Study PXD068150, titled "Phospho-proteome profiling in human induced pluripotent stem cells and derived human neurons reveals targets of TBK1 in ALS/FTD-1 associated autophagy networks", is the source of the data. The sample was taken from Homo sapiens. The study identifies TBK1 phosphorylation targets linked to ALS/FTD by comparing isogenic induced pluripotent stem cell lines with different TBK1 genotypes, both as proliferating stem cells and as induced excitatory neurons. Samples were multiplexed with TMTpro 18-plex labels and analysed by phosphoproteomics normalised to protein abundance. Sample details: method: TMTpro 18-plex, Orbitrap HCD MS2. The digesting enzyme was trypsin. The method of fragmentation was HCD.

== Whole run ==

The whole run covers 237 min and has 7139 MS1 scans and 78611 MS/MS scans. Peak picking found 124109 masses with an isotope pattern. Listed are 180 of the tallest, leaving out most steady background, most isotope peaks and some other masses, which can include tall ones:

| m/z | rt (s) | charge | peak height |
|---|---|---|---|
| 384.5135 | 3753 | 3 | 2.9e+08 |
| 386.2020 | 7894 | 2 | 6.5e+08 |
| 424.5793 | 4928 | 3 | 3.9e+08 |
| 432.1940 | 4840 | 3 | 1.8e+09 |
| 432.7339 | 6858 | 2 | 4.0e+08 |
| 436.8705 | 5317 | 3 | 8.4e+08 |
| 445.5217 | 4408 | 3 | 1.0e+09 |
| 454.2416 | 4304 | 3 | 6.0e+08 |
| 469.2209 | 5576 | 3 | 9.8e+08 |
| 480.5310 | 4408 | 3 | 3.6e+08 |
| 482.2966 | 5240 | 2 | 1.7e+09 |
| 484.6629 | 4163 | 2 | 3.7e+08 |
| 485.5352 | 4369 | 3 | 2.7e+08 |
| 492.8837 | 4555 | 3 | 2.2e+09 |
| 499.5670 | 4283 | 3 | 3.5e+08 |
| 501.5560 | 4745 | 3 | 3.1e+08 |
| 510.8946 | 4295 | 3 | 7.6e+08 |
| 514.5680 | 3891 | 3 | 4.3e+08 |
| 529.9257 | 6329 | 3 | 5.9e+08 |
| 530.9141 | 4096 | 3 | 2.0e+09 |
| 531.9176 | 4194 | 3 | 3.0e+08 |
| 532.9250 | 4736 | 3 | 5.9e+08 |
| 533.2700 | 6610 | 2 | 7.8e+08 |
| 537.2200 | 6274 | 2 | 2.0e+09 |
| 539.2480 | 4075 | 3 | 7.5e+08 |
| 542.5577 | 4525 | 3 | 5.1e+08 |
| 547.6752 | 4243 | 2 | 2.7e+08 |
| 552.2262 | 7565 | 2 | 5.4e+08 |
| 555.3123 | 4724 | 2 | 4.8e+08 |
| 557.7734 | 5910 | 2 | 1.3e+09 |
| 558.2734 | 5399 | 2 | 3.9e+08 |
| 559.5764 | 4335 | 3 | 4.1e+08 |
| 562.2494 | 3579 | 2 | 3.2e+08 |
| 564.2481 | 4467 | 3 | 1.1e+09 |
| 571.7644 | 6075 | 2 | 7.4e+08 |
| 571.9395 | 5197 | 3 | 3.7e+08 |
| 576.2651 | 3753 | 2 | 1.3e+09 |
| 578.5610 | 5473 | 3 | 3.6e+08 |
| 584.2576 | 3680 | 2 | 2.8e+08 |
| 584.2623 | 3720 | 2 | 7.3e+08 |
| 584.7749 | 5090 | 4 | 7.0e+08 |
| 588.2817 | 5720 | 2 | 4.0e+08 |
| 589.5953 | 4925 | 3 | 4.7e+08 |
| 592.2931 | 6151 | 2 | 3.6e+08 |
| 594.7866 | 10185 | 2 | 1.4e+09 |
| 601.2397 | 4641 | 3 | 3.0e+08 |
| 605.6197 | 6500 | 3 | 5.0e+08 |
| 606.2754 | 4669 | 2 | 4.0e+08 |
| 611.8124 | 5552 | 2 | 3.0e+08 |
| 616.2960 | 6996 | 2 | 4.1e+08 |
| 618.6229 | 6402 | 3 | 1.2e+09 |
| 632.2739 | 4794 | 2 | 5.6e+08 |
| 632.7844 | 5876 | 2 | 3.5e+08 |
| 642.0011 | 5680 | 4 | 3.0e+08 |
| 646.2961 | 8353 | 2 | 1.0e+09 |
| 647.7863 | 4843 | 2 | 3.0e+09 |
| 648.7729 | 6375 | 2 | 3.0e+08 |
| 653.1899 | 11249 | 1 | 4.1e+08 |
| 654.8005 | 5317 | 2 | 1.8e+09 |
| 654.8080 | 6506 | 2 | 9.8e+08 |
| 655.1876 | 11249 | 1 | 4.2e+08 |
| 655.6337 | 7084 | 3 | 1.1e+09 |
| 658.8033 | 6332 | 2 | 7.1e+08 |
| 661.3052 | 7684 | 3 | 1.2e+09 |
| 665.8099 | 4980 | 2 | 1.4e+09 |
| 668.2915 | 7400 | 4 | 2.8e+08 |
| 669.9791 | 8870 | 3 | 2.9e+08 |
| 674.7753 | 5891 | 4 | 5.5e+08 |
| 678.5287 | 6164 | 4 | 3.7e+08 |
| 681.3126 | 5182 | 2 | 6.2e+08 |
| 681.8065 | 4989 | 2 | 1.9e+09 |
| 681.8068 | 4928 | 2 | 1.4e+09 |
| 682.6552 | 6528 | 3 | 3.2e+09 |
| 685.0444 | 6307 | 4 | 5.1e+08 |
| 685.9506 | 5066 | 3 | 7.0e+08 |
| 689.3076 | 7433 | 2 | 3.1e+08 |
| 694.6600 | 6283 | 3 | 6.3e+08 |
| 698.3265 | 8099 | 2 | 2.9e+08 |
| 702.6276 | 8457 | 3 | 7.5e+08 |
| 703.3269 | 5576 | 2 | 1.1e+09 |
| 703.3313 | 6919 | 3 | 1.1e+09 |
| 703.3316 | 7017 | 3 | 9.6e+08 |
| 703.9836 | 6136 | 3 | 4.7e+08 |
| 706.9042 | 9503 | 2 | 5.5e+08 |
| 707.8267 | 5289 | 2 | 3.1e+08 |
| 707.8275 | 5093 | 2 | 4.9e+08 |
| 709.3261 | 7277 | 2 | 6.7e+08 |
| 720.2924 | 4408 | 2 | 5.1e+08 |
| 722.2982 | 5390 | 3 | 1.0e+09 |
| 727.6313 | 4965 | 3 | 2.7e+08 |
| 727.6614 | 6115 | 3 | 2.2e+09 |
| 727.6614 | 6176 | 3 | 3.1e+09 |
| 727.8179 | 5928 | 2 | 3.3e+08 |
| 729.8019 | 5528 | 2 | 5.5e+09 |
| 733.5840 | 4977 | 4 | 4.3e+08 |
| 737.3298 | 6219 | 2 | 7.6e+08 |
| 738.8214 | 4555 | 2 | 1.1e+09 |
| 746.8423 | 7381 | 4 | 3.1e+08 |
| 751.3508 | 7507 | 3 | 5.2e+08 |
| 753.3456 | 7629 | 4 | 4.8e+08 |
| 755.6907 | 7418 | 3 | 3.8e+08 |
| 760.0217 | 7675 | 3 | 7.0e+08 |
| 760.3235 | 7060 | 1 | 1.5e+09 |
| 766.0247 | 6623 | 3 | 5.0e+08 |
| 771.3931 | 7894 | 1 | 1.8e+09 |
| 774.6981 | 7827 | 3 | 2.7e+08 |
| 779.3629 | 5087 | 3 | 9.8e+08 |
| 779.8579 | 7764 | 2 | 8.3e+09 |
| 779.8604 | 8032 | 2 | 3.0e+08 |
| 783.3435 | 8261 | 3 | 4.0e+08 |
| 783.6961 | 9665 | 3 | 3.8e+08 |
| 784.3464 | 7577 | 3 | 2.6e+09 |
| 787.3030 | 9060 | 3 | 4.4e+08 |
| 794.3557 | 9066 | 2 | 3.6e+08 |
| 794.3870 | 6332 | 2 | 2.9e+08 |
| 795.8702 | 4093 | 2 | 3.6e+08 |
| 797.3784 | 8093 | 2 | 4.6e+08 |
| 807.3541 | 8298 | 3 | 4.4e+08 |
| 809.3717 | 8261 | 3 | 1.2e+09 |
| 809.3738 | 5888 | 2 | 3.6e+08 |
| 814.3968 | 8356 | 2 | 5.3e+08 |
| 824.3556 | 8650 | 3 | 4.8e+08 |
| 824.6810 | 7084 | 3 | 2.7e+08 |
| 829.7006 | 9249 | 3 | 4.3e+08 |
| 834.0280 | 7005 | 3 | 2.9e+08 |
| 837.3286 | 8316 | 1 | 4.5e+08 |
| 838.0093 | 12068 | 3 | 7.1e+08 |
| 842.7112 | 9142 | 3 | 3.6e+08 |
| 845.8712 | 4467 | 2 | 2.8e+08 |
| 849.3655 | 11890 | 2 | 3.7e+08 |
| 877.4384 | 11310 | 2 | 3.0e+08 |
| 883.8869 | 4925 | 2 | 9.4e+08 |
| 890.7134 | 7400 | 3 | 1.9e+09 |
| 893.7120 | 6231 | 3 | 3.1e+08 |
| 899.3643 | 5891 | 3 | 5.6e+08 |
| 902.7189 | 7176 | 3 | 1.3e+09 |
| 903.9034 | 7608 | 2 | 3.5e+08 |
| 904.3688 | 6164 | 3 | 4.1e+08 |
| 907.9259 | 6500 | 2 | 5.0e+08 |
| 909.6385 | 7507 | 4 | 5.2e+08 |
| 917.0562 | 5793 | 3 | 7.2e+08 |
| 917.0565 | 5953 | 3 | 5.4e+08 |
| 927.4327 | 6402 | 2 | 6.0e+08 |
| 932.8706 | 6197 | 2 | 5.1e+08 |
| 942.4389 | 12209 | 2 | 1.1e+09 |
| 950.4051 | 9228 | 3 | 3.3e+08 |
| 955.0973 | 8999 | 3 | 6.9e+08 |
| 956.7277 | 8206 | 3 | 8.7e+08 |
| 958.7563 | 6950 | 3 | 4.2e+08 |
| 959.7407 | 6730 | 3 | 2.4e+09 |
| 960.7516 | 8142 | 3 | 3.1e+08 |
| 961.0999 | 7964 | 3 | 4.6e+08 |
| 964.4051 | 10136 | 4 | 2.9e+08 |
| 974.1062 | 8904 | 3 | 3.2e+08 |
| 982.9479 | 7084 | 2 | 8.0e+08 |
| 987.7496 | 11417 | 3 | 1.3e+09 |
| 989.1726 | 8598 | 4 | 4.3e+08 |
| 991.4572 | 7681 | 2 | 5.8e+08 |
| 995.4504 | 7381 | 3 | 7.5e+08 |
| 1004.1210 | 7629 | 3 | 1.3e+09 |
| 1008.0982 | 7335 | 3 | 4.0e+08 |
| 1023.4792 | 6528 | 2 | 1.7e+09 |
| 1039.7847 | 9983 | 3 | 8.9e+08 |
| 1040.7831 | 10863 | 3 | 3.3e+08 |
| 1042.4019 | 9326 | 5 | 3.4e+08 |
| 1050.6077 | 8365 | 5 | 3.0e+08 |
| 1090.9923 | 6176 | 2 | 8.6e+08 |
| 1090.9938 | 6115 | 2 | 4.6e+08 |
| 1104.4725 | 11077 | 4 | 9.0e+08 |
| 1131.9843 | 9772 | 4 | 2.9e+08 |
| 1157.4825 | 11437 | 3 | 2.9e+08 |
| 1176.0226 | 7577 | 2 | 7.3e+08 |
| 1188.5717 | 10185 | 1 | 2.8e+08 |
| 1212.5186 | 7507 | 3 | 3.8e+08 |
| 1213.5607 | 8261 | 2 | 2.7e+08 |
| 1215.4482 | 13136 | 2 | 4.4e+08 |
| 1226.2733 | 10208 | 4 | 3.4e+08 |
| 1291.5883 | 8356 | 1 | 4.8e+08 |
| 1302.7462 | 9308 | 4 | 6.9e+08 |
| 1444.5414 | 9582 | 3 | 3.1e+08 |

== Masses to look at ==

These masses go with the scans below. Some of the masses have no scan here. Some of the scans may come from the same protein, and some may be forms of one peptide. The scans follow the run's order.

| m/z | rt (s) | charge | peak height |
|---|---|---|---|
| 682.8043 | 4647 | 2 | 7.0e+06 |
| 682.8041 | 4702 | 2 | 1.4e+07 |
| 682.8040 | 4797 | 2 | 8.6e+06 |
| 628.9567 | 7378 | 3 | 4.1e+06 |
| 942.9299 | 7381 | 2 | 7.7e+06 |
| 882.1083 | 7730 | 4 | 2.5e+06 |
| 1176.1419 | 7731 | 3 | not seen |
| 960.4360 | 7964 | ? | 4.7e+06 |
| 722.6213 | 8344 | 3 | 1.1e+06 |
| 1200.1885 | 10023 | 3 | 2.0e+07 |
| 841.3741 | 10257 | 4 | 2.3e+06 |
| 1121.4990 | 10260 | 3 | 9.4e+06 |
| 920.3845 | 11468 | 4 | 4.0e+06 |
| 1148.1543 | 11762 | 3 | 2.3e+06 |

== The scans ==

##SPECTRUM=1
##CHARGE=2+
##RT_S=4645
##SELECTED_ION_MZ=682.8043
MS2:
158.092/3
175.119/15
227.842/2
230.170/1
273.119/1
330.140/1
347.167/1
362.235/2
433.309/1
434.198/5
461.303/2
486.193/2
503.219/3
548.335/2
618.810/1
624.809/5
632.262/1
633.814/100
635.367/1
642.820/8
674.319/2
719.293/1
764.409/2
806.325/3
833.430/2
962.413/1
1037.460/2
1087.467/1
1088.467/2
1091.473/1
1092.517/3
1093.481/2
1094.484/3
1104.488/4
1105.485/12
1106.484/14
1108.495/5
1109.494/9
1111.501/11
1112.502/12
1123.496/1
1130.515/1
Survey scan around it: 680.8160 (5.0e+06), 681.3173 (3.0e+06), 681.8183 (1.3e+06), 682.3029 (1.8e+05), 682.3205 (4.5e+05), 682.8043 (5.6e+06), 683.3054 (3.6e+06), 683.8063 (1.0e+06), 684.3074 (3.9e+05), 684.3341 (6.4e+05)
Possible peptides:
- [TMTpro]-GVSSES[Phospho]SGDR [0.98]
Protein: Splicing factor 3B subunit 2 (SF3B2, Q13435)
Peak identities:
175.119	y1
347.167	y3
434.198	y4
362.235	b1
461.303	b2
548.335	b3
635.367	b4
764.409	b5
158.092	y1-17
273.119	y2-17
330.140	y3-17
503.219	y5-98
632.262	y6-98
719.293	y7-98
806.325	y8-98
833.430	b6-98
1092.517	b9-98
433.309	a2
633.814	parent-98^2+

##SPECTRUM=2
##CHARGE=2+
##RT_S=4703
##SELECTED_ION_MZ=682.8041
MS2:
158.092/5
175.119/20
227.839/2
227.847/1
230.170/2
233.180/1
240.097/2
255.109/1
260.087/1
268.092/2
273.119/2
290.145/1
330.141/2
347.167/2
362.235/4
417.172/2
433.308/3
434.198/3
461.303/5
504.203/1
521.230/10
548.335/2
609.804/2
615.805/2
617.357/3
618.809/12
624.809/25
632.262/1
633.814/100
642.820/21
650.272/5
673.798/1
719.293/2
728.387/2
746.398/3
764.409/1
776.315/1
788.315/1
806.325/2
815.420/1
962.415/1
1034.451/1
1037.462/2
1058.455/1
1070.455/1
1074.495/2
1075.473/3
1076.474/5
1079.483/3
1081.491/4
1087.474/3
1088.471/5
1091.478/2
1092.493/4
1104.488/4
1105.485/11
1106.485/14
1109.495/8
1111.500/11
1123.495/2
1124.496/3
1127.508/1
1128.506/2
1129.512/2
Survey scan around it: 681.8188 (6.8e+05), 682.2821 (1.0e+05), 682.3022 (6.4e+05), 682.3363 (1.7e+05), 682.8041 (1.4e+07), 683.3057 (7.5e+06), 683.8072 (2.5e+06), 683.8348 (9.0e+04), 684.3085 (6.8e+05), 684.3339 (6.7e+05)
Same precursor as scan 1. A modification may sit on another residue here, which would move the fragments between the two sites. The peaks in common include scan 1's b1, b2, b3, y1, y3 and y4.
Possible peptides:
- [TMTpro]-GVSS[Phospho]ESSGDR [0.98]
Protein: Splicing factor 3B subunit 2 (SF3B2, Q13435)
Peak identities:
175.119	y1
290.145	y2
347.167	y3
434.198	y4
521.230	y5
650.272	y6
362.235	b1
461.303	b2
548.335	b3
158.092	y1-17
273.119	y2-17
330.141	y3-17
417.172	y4-17
504.203	y5-17
632.262	y6-18
719.293	y7-98
806.325	y8-98
617.357	b4-98
746.398	b5-98
433.308	a2
633.814	parent-98^2+
673.798	parent-18^2+
260.087	internal-SGD

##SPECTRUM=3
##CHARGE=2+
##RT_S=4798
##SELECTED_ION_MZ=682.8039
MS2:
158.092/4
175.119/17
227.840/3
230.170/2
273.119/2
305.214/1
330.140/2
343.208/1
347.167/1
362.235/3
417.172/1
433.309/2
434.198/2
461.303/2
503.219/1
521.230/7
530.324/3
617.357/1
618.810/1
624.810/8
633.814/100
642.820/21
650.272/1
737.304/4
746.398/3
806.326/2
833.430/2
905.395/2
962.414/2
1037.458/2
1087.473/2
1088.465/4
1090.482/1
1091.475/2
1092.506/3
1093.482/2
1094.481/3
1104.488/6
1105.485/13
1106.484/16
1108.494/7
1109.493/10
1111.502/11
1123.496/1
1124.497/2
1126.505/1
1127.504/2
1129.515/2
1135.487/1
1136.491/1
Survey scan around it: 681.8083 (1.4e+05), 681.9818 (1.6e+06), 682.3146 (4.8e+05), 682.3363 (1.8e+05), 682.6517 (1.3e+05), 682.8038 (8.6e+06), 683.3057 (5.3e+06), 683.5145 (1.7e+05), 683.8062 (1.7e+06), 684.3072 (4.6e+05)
Same precursor as scan 2, but 2 min later. A modification may sit on another residue here, which would move the fragments between the two sites. Recurring here: scan 2's b1, b2, y1, y3, y4, y5 and y6.
Possible peptides:
- [TMTpro]-GVS[Phospho]SESSGDR [0.98]
Protein: Splicing factor 3B subunit 2 (SF3B2, Q13435)
Peak identities:
175.119	y1
347.167	y3
434.198	y4
521.230	y5
650.272	y6
737.304	y7
362.235	b1
461.303	b2
158.092	y1-17
273.119	y2-17
330.140	y3-17
417.172	y4-17
503.219	y5-18
806.326	y8-98
905.395	y9-98
530.324	b3-98
617.357	b4-98
746.398	b5-98
833.430	b6-98
1092.506	b9-98
433.309	a2
633.814	parent-98^2+
305.214	cleaved tag

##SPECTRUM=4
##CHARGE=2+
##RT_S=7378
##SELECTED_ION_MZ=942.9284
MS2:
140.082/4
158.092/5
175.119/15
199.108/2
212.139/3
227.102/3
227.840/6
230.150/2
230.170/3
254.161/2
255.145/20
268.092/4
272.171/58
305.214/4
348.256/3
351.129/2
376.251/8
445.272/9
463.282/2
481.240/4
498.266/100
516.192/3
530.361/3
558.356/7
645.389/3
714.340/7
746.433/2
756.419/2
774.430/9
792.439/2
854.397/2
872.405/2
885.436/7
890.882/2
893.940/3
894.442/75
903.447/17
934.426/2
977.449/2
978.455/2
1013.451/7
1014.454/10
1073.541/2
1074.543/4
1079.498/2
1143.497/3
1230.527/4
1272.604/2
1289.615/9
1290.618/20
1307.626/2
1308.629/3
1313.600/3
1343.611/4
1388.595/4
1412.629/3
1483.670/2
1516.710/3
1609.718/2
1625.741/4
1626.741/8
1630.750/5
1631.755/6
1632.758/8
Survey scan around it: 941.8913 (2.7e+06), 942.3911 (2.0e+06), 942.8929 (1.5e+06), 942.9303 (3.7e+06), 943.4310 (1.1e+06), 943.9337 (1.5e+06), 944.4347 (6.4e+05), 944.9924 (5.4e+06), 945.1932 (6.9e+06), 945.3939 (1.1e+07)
Possible peptides:
- [TMTpro]-ASIS[Phospho]EPSDTDPEPR [0.65]
- [TMTpro]-AS[Phospho]ISEPSDTDPEPR [0.35]
The peaks do not settle the modification site.
Protein: Serine/threonine-protein kinase 11-interacting protein (STK11IP, Q8N1F8)
Peak identities, assuming the first:
175.119	y1
272.171	y2
498.266	y4
714.340	y6
1013.451	y9
376.251	b1
463.282	b2
872.405	b5
158.092	y1-17
254.161	y2-18
255.145	y2-17
481.240	y4-17
445.272	b2-18
558.356	b3-18
645.389	b4-98
774.430	b5-98
854.397	b5-18
1073.541	b8-98
1289.615	b10-98
348.256	a1
893.940	parent-98^2+
199.108	internal-EP-28
227.102	internal-EP
516.192	internal-PSDTD
305.214	cleaved tag

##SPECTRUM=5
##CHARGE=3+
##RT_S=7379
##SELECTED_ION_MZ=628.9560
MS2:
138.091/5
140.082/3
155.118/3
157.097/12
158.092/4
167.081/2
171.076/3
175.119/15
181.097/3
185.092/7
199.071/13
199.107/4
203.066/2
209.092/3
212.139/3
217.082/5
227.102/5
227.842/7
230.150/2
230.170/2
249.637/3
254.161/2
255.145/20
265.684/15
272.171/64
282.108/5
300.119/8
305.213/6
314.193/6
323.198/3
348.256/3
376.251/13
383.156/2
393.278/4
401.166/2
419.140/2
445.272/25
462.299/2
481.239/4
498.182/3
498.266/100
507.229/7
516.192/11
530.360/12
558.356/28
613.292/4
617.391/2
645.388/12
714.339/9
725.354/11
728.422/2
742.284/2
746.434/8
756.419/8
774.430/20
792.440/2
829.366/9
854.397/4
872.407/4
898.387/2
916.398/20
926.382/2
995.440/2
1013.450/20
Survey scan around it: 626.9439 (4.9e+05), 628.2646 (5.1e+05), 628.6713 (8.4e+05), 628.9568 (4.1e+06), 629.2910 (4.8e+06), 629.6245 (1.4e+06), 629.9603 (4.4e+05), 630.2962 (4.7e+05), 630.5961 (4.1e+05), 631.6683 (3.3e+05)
Possible peptides:
- [TMTpro]-AS[Phospho]ISEPSDTDPEPR [0.99]
Protein: Serine/threonine-protein kinase 11-interacting protein (STK11IP, Q8N1F8)
Peak identities:
175.119	y1
272.171	y2
498.266	y4
249.637	y4^2+
613.292	y5
714.339	y6
829.366	y7
916.398	y8
1013.450	y9
507.229	y9^2+
376.251	b1
872.407	b5
158.092	y1-17
254.161	y2-18
255.145	y2-17
481.239	y4-17
898.387	y8-18
995.440	y9-18
445.272	b2-98
558.356	b3-98
645.388	b4-98
725.354	b4-18
774.430	b5-98
854.397	b5-18
348.256	a1
157.097	internal-PS-28
167.081	internal-PS-18
185.092	internal-PS
199.071	internal-SE-18
199.107	internal-EP-28
203.066	internal-SD
209.092	internal-EP-18
217.082	internal-SE
227.102	internal-EP
282.108	internal-PSD-18
300.119	internal-PSD
401.166	internal-SEPS
419.140	internal-SDTD
516.192	internal-PSDTD
305.213	cleaved tag

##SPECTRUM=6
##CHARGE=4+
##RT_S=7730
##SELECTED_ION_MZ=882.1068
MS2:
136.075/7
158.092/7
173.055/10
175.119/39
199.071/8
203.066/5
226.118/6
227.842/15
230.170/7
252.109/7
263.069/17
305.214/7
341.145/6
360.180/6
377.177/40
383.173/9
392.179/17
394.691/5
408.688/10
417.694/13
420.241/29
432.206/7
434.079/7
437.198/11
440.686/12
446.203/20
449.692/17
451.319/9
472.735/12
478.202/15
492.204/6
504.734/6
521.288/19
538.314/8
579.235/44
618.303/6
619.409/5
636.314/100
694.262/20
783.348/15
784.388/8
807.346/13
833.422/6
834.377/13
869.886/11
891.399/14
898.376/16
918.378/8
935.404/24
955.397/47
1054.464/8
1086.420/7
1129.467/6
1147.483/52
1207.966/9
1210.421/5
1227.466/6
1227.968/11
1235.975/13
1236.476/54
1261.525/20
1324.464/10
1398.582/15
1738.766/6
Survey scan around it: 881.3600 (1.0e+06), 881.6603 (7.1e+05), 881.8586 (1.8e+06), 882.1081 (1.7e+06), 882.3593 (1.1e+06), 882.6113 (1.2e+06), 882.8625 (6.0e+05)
Possible peptides:
- [TMTpro]-TDM[Oxidation]DGVGDQC[Carbamidomethyl]DNC[Carbamidomethyl]PLEHNPDQLDSDSDR [0.85]
- [TMTpro]-TDDM[Oxidation]GVGDQC[Carbamidomethyl]DNC[Carbamidomethyl]PLEHNPDQLDSDSDR [0.05]
Two adjacent residues could be the other way round.
Protein: Thrombospondin-1 (THBS1, P07996)
Peak identities, assuming the first:
175.119	y1
377.177	y3
492.204	y4
579.235	y5
694.262	y6
807.346	y7
935.404	y8
1147.483	y10
1261.525	y11
1398.582	y12
521.288	b2
783.348	b4
158.092	y1-17
918.378	y8-17
1129.467	y10-18
341.145	internal-PDQ
478.202	internal-EHNP
305.214	cleaved tag

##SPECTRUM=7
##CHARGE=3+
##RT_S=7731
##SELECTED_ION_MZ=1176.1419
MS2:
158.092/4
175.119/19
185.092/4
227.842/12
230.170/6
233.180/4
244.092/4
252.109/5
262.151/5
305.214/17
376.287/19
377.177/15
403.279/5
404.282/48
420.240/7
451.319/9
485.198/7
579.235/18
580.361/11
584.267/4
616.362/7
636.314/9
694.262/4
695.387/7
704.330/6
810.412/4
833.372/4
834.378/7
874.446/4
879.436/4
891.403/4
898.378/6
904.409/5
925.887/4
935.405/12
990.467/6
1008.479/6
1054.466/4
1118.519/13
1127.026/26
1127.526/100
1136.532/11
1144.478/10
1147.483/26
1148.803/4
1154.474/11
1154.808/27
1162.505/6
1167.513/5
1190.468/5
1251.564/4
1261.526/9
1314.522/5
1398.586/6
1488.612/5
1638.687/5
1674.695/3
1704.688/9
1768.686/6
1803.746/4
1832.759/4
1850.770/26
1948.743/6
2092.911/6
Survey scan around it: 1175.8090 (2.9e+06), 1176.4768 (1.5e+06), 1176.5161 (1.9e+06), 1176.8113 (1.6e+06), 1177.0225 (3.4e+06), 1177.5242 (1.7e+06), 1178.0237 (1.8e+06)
Compared with scan 6, this peptide measures about 1.01 Da heavier. Shared peaks include scan 6's y1, y3, y5, y6, y8, y10, y11 and y12.
Possible peptides:
- [TMTpro]-DTDM[Oxidation]DGVGDQCDNCPLEHNPDQLDSDSDR [0.90]
Protein: Thrombospondin-1 (THBS1, P07996)
Peak identities:
175.119	y1
377.177	y3
579.235	y5
694.262	y6
935.405	y8
1147.483	y10
1261.526	y11
1398.586	y12
420.240	b1
636.314	b3
898.378	b5
1054.466	b7
1190.468	b19^2+
158.092	y1-17
834.378	b5-64
891.403	b6-64
990.467	b7-64
1154.808	parent-64^3+
305.214	cleaved tag

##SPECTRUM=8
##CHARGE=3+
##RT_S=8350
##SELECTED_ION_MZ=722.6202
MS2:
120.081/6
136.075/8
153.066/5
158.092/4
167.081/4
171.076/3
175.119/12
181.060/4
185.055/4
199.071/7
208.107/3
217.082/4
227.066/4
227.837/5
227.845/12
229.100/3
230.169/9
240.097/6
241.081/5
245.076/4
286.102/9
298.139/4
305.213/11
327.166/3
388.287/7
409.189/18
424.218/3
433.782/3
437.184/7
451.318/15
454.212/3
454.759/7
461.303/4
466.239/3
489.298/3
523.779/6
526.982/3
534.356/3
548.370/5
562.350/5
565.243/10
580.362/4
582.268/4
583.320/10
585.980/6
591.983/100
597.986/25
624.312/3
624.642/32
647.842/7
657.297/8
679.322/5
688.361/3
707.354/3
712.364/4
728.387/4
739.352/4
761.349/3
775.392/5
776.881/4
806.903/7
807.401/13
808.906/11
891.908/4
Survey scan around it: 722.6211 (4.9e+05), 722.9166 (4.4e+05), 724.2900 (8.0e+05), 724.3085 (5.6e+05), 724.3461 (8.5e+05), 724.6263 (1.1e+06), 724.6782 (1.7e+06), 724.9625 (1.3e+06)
Possible peptides:
- [TMTpro]-GVS[Phospho]S[Phospho]ES[Phospho]S[Phospho]GDREK[TMTpro] [0.45]
Protein: Splicing factor 3B subunit 2 (SF3B2, Q13435), if the peptide is right
Peak identities:
451.318	y1
580.362	y2
454.759	y5^2+
461.303	b2
562.350	y2-18
305.213	cleaved tag

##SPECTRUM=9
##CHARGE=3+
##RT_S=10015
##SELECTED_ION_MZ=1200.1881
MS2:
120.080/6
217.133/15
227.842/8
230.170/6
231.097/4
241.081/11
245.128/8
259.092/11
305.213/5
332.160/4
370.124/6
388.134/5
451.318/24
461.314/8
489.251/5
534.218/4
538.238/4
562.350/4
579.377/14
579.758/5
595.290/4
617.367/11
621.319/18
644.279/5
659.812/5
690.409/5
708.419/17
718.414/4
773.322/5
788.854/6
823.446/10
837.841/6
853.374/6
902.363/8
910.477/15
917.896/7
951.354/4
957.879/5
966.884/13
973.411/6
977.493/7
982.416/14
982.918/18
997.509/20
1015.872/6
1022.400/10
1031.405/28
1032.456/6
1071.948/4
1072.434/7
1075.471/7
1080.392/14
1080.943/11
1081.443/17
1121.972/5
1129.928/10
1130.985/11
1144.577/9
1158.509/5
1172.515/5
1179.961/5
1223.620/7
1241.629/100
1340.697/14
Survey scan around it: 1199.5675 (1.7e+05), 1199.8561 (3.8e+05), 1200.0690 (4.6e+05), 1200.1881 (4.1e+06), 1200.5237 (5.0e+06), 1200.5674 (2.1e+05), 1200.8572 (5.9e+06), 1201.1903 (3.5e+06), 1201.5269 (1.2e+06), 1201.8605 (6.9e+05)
Possible peptides:
- [TMTpro]-RSS[Phospho]TSGDT[Phospho]EEEEEEEVVPFSSDEQK[TMTpro] [0.35]
- [TMTpro]-RS[Phospho]STSGDT[Phospho]EEEEEEEVVPFSSDEQK[TMTpro] [0.30]
- [TMTpro]-RSSTS[Phospho]GDT[Phospho]EEEEEEEVVPFSSDEQK[TMTpro] [0.20]
- [TMTpro]-RSST[Phospho]SGDT[Phospho]EEEEEEEVVPFSSDEQK[TMTpro] [0.10]
The peaks do not settle the modification site.
Protein: Zinc finger protein 185 (ZNF185, O15231)
Peak identities, assuming the first:
451.318	y1
579.377	y2
708.419	y3
823.446	y4
910.477	y5
997.509	y6
1144.577	y7
1241.629	y8
621.319	y8^2+
1340.697	y9
461.314	b1
1075.471	b7
538.238	b7^2+
951.354	b13^2+
1015.872	b14^2+
1080.392	b15^2+
1129.928	b16^2+
562.350	y2-17
690.409	y3-18
1223.620	y8-18
617.367	b3-98
718.414	b4-98
977.493	b7-98
489.251	b7-98^2+
1158.509	b8-98
579.758	b8-98^2+
644.279	b9-98^2+
773.322	b11-98^2+
837.841	b12-98^2+
902.363	b13-98^2+
966.884	b14-98^2+
1031.405	b15-98^2+
1080.943	b16-98^2+
217.133	internal-PF-28
231.097	internal-EE-28
241.081	internal-EE-18
245.128	internal-PF
259.092	internal-EE
332.160	internal-PFS
370.124	internal-EEE-18
388.134	internal-EEE
534.218	internal-PFSSD
120.080	immonium F
305.213	cleaved tag
1081.443	b16-98^2+ M+1

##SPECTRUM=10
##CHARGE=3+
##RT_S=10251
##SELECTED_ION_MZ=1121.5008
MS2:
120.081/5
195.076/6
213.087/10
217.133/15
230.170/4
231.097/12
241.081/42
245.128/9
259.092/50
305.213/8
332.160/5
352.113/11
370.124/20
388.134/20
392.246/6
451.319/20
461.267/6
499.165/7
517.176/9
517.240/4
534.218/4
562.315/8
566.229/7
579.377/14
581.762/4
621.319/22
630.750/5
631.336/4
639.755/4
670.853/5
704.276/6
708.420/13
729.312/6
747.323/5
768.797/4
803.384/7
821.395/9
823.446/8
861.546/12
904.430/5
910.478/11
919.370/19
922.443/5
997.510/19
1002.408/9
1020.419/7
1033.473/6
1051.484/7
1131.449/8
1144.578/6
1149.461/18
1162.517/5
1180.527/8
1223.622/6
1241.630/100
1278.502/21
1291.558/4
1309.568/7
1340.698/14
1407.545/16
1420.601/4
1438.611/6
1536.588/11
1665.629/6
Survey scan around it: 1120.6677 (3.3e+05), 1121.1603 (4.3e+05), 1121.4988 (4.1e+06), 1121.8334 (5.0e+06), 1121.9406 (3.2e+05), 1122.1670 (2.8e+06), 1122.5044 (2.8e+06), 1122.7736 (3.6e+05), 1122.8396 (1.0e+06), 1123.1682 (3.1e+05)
Possible peptides:
- [TMTpro]-SS[Phospho]TSGDTEEEEEEEVVPFSSDEQK[TMTpro] [0.80]
- [TMTpro]-SST[Phospho]SGDTEEEEEEEVVPFSSDEQK[TMTpro] [0.10]
- [TMTpro]-SSTS[Phospho]GDTEEEEEEEVVPFSSDEQK[TMTpro] [0.05]
The peaks do not settle the modification site.
Protein: Zinc finger protein 185 (ZNF185, O15231)
Peak identities, assuming the first:
451.319	y1
579.377	y2
708.420	y3
823.446	y4
910.478	y5
997.510	y6
1144.578	y7
1241.630	y8
621.319	y8^2+
1340.698	y9
670.853	y9^2+
392.246	b1
747.323	b4
919.370	b6
1020.419	b7
1149.461	b8
1278.502	b9
1407.545	b10
1536.588	b11
1665.629	b12
1223.622	y8-18
461.267	b2-98
562.315	b3-98
729.312	b4-18
821.395	b6-98
922.443	b7-98
1002.408	b7-18
1051.484	b8-98
1131.449	b8-18
1180.527	b9-98
1309.568	b10-98
1438.611	b11-98
213.087	internal-TE-18
217.133	internal-PF-28
231.097	internal-TE
241.081	internal-EE-18
245.128	internal-PF
259.092	internal-EE
332.160	internal-PFS
370.124	internal-EEE-18
388.134	internal-EEE
517.176	internal-EEEE
534.218	internal-PFSSD
120.081	immonium F
305.213	cleaved tag

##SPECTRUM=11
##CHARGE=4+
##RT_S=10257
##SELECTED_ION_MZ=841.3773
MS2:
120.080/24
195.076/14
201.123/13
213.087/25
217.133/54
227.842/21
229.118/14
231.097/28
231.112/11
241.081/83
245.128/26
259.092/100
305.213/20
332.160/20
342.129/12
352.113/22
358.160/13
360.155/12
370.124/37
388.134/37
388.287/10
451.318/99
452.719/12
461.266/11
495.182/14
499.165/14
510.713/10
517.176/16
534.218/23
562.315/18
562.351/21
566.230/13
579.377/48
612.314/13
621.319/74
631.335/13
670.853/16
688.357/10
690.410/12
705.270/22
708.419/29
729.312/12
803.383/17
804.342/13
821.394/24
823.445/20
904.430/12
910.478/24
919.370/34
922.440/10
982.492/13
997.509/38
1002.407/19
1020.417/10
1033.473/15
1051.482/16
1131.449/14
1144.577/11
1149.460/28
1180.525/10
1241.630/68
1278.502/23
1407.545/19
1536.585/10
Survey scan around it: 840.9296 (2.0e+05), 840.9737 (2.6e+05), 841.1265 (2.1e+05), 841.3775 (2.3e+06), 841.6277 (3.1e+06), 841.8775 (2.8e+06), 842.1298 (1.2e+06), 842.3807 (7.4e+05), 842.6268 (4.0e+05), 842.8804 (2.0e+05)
Possible peptides:
- [TMTpro]-SS[Phospho]TSGDTEEEEEEEVVPFSSDEQK[TMTpro] [0.65]
- [TMTpro]-S[Phospho]STSGDTEEEEEEEVVPFSSDEQK[TMTpro] [0.15]
- [TMTpro]-SST[Phospho]SGDTEEEEEEEVVPFSSDEQK[TMTpro] [0.10]
- [TMTpro]-SSTS[Phospho]GDTEEEEEEEVVPFSSDEQK[TMTpro] [0.05]
The peaks do not settle the modification site.
Protein: Zinc finger protein 185 (ZNF185, O15231)
Peak identities, assuming the first:
451.318	y1
579.377	y2
708.419	y3
823.445	y4
910.478	y5
997.509	y6
1144.577	y7
1241.630	y8
621.319	y8^2+
670.853	y9^2+
804.342	b5
919.370	b6
1020.417	b7
1149.460	b8
1278.502	b9
1407.545	b10
1536.585	b11
562.351	y2-17
690.410	y3-18
612.314	y8-18^2+
461.266	b2-98
562.315	b3-98
729.312	b4-18
821.394	b6-98
922.440	b7-98
1002.407	b7-18
1051.482	b8-98
1131.449	b8-18
1180.525	b9-98
201.123	internal-EV-28
213.087	internal-TE-18
217.133	internal-PF-28
229.118	internal-EV
231.097	internal-TE
241.081	internal-EE-18
245.128	internal-PF
259.092	internal-EE
332.160	internal-PFS
358.160	internal-EEV
370.124	internal-EEE-18
388.134	internal-EEE
517.176	internal-EEEE
534.218	internal-PFSSD
120.080	immonium F
305.213	cleaved tag

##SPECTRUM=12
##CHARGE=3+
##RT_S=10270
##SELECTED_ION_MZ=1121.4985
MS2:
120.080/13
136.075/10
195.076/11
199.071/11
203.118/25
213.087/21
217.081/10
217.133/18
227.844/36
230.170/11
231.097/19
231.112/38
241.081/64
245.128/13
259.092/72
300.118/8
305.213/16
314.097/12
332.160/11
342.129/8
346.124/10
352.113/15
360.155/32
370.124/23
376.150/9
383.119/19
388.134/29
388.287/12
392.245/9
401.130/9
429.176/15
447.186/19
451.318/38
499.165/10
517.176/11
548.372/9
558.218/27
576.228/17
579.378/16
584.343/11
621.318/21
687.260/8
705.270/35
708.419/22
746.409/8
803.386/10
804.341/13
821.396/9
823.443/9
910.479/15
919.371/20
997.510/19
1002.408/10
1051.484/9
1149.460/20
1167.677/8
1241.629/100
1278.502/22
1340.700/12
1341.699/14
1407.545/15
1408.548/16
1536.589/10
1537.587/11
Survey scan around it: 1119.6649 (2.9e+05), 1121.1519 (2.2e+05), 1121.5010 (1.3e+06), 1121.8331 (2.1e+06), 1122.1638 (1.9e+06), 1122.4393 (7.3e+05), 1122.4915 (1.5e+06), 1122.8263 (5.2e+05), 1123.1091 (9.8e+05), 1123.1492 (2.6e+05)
Possible peptides:
- [TMTpro]-SS[Phospho]TSGDTEEEEEEEVVPFSSDEQK[TMTpro] [0.40]
- [TMTpro]-SST[Phospho]SGDTEEEEEEEVVPFSSDEQK[TMTpro] [0.30]
- [TMTpro]-SSTS[Phospho]GDTEEEEEEEVVPFSSDEQK[TMTpro] [0.25]
The peaks do not settle the modification site.
Protein: Zinc finger protein 185 (ZNF185, O15231)
Peak identities, assuming the first:
451.318	y1
579.378	y2
708.419	y3
823.443	y4
910.479	y5
997.510	y6
1241.629	y8
621.318	y8^2+
1340.700	y9
392.245	b1
804.341	b5
919.371	b6
1149.460	b8
1278.502	b9
1407.545	b10
1536.589	b11
821.396	b6-98
1002.408	b7-18
1051.484	b8-98
332.160	internal-PFS
346.124	internal-DTE
370.124	internal-EEE-18
388.134	internal-EEE
517.176	internal-EEEE
120.080	immonium F
305.213	cleaved tag
1341.699	y9 M+1
1408.548	b10 M+1
1537.587	b11 M+1

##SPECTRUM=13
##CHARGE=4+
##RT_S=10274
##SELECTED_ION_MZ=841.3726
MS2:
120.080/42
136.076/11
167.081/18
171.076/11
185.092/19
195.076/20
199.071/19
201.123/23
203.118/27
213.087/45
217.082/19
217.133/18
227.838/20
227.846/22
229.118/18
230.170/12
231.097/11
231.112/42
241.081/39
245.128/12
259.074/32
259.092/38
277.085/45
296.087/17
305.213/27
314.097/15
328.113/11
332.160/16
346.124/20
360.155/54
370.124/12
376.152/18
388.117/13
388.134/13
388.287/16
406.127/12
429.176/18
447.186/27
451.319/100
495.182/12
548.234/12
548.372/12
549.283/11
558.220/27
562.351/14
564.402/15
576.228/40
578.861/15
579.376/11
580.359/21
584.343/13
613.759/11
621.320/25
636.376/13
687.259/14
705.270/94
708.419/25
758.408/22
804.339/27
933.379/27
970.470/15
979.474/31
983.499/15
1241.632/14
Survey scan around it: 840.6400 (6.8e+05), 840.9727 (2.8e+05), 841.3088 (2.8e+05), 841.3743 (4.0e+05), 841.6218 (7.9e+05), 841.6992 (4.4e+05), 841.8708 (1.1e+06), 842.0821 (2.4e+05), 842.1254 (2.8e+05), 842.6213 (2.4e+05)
Possible peptides:
- [TMTpro]-SS[Phospho]TSGDTEEEEEEEVVPFSSDEQK[TMTpro] [0.30]
- [TMTpro]-SST[Phospho]SGDTEEEEEEEVVPFSSDEQK[TMTpro] [0.15]
- [TMTpro]-SSTS[Phospho]GDTEEEEEEEVVPFSSDEQK[TMTpro] [0.10]
- [TMTpro]-S[Phospho]STSGDTEEEEEEEVVPFSSDEQK[TMTpro] [0.05]
The peaks do not settle the modification site.
Protein: Zinc finger protein 185 (ZNF185, O15231), if the peptide is right
Peak identities, assuming the first:
451.319	y1
579.376	y2
708.419	y3
1241.632	y8
621.320	y8^2+
804.339	b5
562.351	y2-17
120.080	immonium F
305.213	cleaved tag

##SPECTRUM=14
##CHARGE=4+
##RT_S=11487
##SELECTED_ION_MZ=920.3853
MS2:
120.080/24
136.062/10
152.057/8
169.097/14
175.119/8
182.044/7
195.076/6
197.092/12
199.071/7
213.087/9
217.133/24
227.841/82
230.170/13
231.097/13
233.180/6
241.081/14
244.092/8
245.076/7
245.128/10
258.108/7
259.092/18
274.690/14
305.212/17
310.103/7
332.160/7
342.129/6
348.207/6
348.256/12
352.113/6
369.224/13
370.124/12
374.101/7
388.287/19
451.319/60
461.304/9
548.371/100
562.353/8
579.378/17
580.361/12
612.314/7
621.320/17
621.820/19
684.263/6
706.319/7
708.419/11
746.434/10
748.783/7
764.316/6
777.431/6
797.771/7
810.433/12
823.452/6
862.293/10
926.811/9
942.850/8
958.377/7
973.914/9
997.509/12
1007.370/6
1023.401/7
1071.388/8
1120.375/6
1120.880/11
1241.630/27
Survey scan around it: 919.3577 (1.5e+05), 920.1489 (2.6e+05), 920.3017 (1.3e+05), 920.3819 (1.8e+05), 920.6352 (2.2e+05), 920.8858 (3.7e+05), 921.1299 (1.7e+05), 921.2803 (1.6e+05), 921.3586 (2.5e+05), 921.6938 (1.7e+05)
Possible peptides:
- [TMTpro]-RSS[Phospho]TS[Phospho]GDT[Phospho]EEEEEEEVVPFSSDEQK[TMTpro] [0.15]
- [TMTpro]-RS[Phospho]STS[Phospho]GDT[Phospho]EEEEEEEVVPFSSDEQK[TMTpro] [0.15]
- [TMTpro]-RSST[Phospho]S[Phospho]GDT[Phospho]EEEEEEEVVPFSSDEQK[TMTpro] [0.10]
- [TMTpro]-RS[Phospho]S[Phospho]TSGDT[Phospho]EEEEEEEVVPFSSDEQK[TMTpro] [0.10]
The peaks do not settle the modification site.
Protein: Zinc finger protein 185 (ZNF185, O15231), if the peptide is right
Peak identities, assuming the first:
451.319	y1
579.378	y2
708.419	y3
823.452	y4
997.509	y6
1241.630	y8
621.320	y8^2+
797.771	b10^2+
862.293	b11^2+
926.811	b12^2+
1120.375	b15^2+
562.353	y2-17
612.314	y8-18^2+
684.263	b9-98^2+
748.783	b10-98^2+
1071.388	b15-98^2+
332.160	internal-PFS
120.080	immonium F
305.212	cleaved tag
621.820	y8^2+ M+1
1120.880	b15^2+ M+1

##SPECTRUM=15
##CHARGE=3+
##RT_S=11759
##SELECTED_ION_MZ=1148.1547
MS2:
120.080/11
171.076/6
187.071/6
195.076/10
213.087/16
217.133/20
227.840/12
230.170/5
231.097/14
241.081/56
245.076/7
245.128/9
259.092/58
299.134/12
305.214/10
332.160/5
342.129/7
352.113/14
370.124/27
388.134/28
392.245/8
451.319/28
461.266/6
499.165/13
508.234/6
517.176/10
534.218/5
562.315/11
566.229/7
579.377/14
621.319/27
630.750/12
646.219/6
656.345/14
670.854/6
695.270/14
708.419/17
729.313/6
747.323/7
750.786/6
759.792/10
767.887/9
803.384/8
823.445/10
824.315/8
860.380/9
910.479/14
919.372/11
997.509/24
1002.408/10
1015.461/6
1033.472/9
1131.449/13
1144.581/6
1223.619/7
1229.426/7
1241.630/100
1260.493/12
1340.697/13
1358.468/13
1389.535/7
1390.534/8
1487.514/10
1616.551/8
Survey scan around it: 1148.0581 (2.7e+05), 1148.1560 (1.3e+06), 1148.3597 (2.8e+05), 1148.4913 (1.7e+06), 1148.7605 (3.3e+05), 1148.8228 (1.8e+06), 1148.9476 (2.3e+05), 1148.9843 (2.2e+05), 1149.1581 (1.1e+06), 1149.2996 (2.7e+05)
Possible peptides:
- [TMTpro]-SS[Phospho]TSGDT[Phospho]EEEEEEEVVPFSSDEQK[TMTpro] [0.70]
- [TMTpro]-S[Phospho]STSGDT[Phospho]EEEEEEEVVPFSSDEQK[TMTpro] [0.10]
- [TMTpro]-SST[Phospho]SGDT[Phospho]EEEEEEEVVPFSSDEQK[TMTpro] [0.10]
- [TMTpro]-SSTS[Phospho]GDT[Phospho]EEEEEEEVVPFSSDEQK[TMTpro] [0.05]
The peaks do not settle the modification site.
Protein: Zinc finger protein 185 (ZNF185, O15231)
Peak identities, assuming the first:
451.319	y1
579.377	y2
708.419	y3
823.445	y4
910.479	y5
997.509	y6
1144.581	y7
1241.630	y8
621.319	y8^2+
1340.697	y9
670.854	y9^2+
392.245	b1
747.323	b4
919.372	b6
1229.426	b8
1358.468	b9
1487.514	b10
1616.551	b11
1223.619	y8-18
461.266	b2-98
562.315	b3-98
729.313	b4-18
1002.408	b7-98
1131.449	b8-98
1260.493	b9-98
1389.535	b10-98
217.133	internal-PF-28
231.097	internal-EE-28
241.081	internal-EE-18
245.076	internal-DE
245.128	internal-PF
259.092	internal-EE
332.160	internal-PFS
370.124	internal-EEE-18
388.134	internal-EEE
517.176	internal-EEEE
534.218	internal-PFSSD
120.080	immonium F
305.214	cleaved tag
1390.534	b10-98 M+1

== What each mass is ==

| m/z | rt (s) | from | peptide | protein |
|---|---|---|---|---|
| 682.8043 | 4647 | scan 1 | [TMTpro]-GVSSES[Phospho]SGDR | SF3B2 |
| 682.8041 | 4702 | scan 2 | [TMTpro]-GVSS[Phospho]ESSGDR | SF3B2 |
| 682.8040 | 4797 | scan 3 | [TMTpro]-GVS[Phospho]SESSGDR | SF3B2 |
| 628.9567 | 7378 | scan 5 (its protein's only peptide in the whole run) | [TMTpro]-AS[Phospho]ISEPSDTDPEPR | STK11IP (rests on one peptide) |
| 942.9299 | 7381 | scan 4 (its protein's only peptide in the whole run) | [TMTpro]-ASIS[Phospho]EPSDTDPEPR (site uncertain) | STK11IP (rests on one peptide) |
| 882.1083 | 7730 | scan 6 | [TMTpro]-TDM[Oxidation]DGVGDQC[Carbamidomethyl]DNC[Carbamidomethyl]PLEHNPDQLDSDSDR | THBS1 |
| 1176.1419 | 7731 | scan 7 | [TMTpro]-DTDM[Oxidation]DGVGDQCDNCPLEHNPDQLDSDSDR | THBS1 |
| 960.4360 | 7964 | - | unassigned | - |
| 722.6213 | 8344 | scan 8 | [TMTpro]-GVS[Phospho]S[Phospho]ES[Phospho]S[Phospho]GDREK[TMTpro] (only a guess) | SF3B2, if the peptide is right |
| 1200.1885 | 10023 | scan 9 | [TMTpro]-RSS[Phospho]TSGDT[Phospho]EEEEEEEVVPFSSDEQK[TMTpro] (site uncertain) | ZNF185 |
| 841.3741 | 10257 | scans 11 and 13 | [TMTpro]-SS[Phospho]TSGDTEEEEEEEVVPFSSDEQK[TMTpro] (site uncertain) | ZNF185 |
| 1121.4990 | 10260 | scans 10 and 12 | [TMTpro]-SS[Phospho]TSGDTEEEEEEEVVPFSSDEQK[TMTpro] (site uncertain) | ZNF185 |
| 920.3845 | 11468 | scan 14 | [TMTpro]-RSS[Phospho]TS[Phospho]GDT[Phospho]EEEEEEEVVPFSSDEQK[TMTpro] (only a guess) | ZNF185, if the peptide is right |
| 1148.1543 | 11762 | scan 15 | [TMTpro]-SS[Phospho]TSGDT[Phospho]EEEEEEEVVPFSSDEQK[TMTpro] (site uncertain) | ZNF185 |

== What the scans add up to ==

- Scans 6 and 7: 2 peptides of Thrombospondin-1 (THBS1, P07996). These scans cover residues 823-851 of its 1170 residues.
- Scans 9, 10, 11, 12 and 15: 2 peptides of Zinc finger protein 185 (ZNF185, O15231). These scans cover residues 151-175 of its 689 residues. Scans 13 and 14 may belong here too.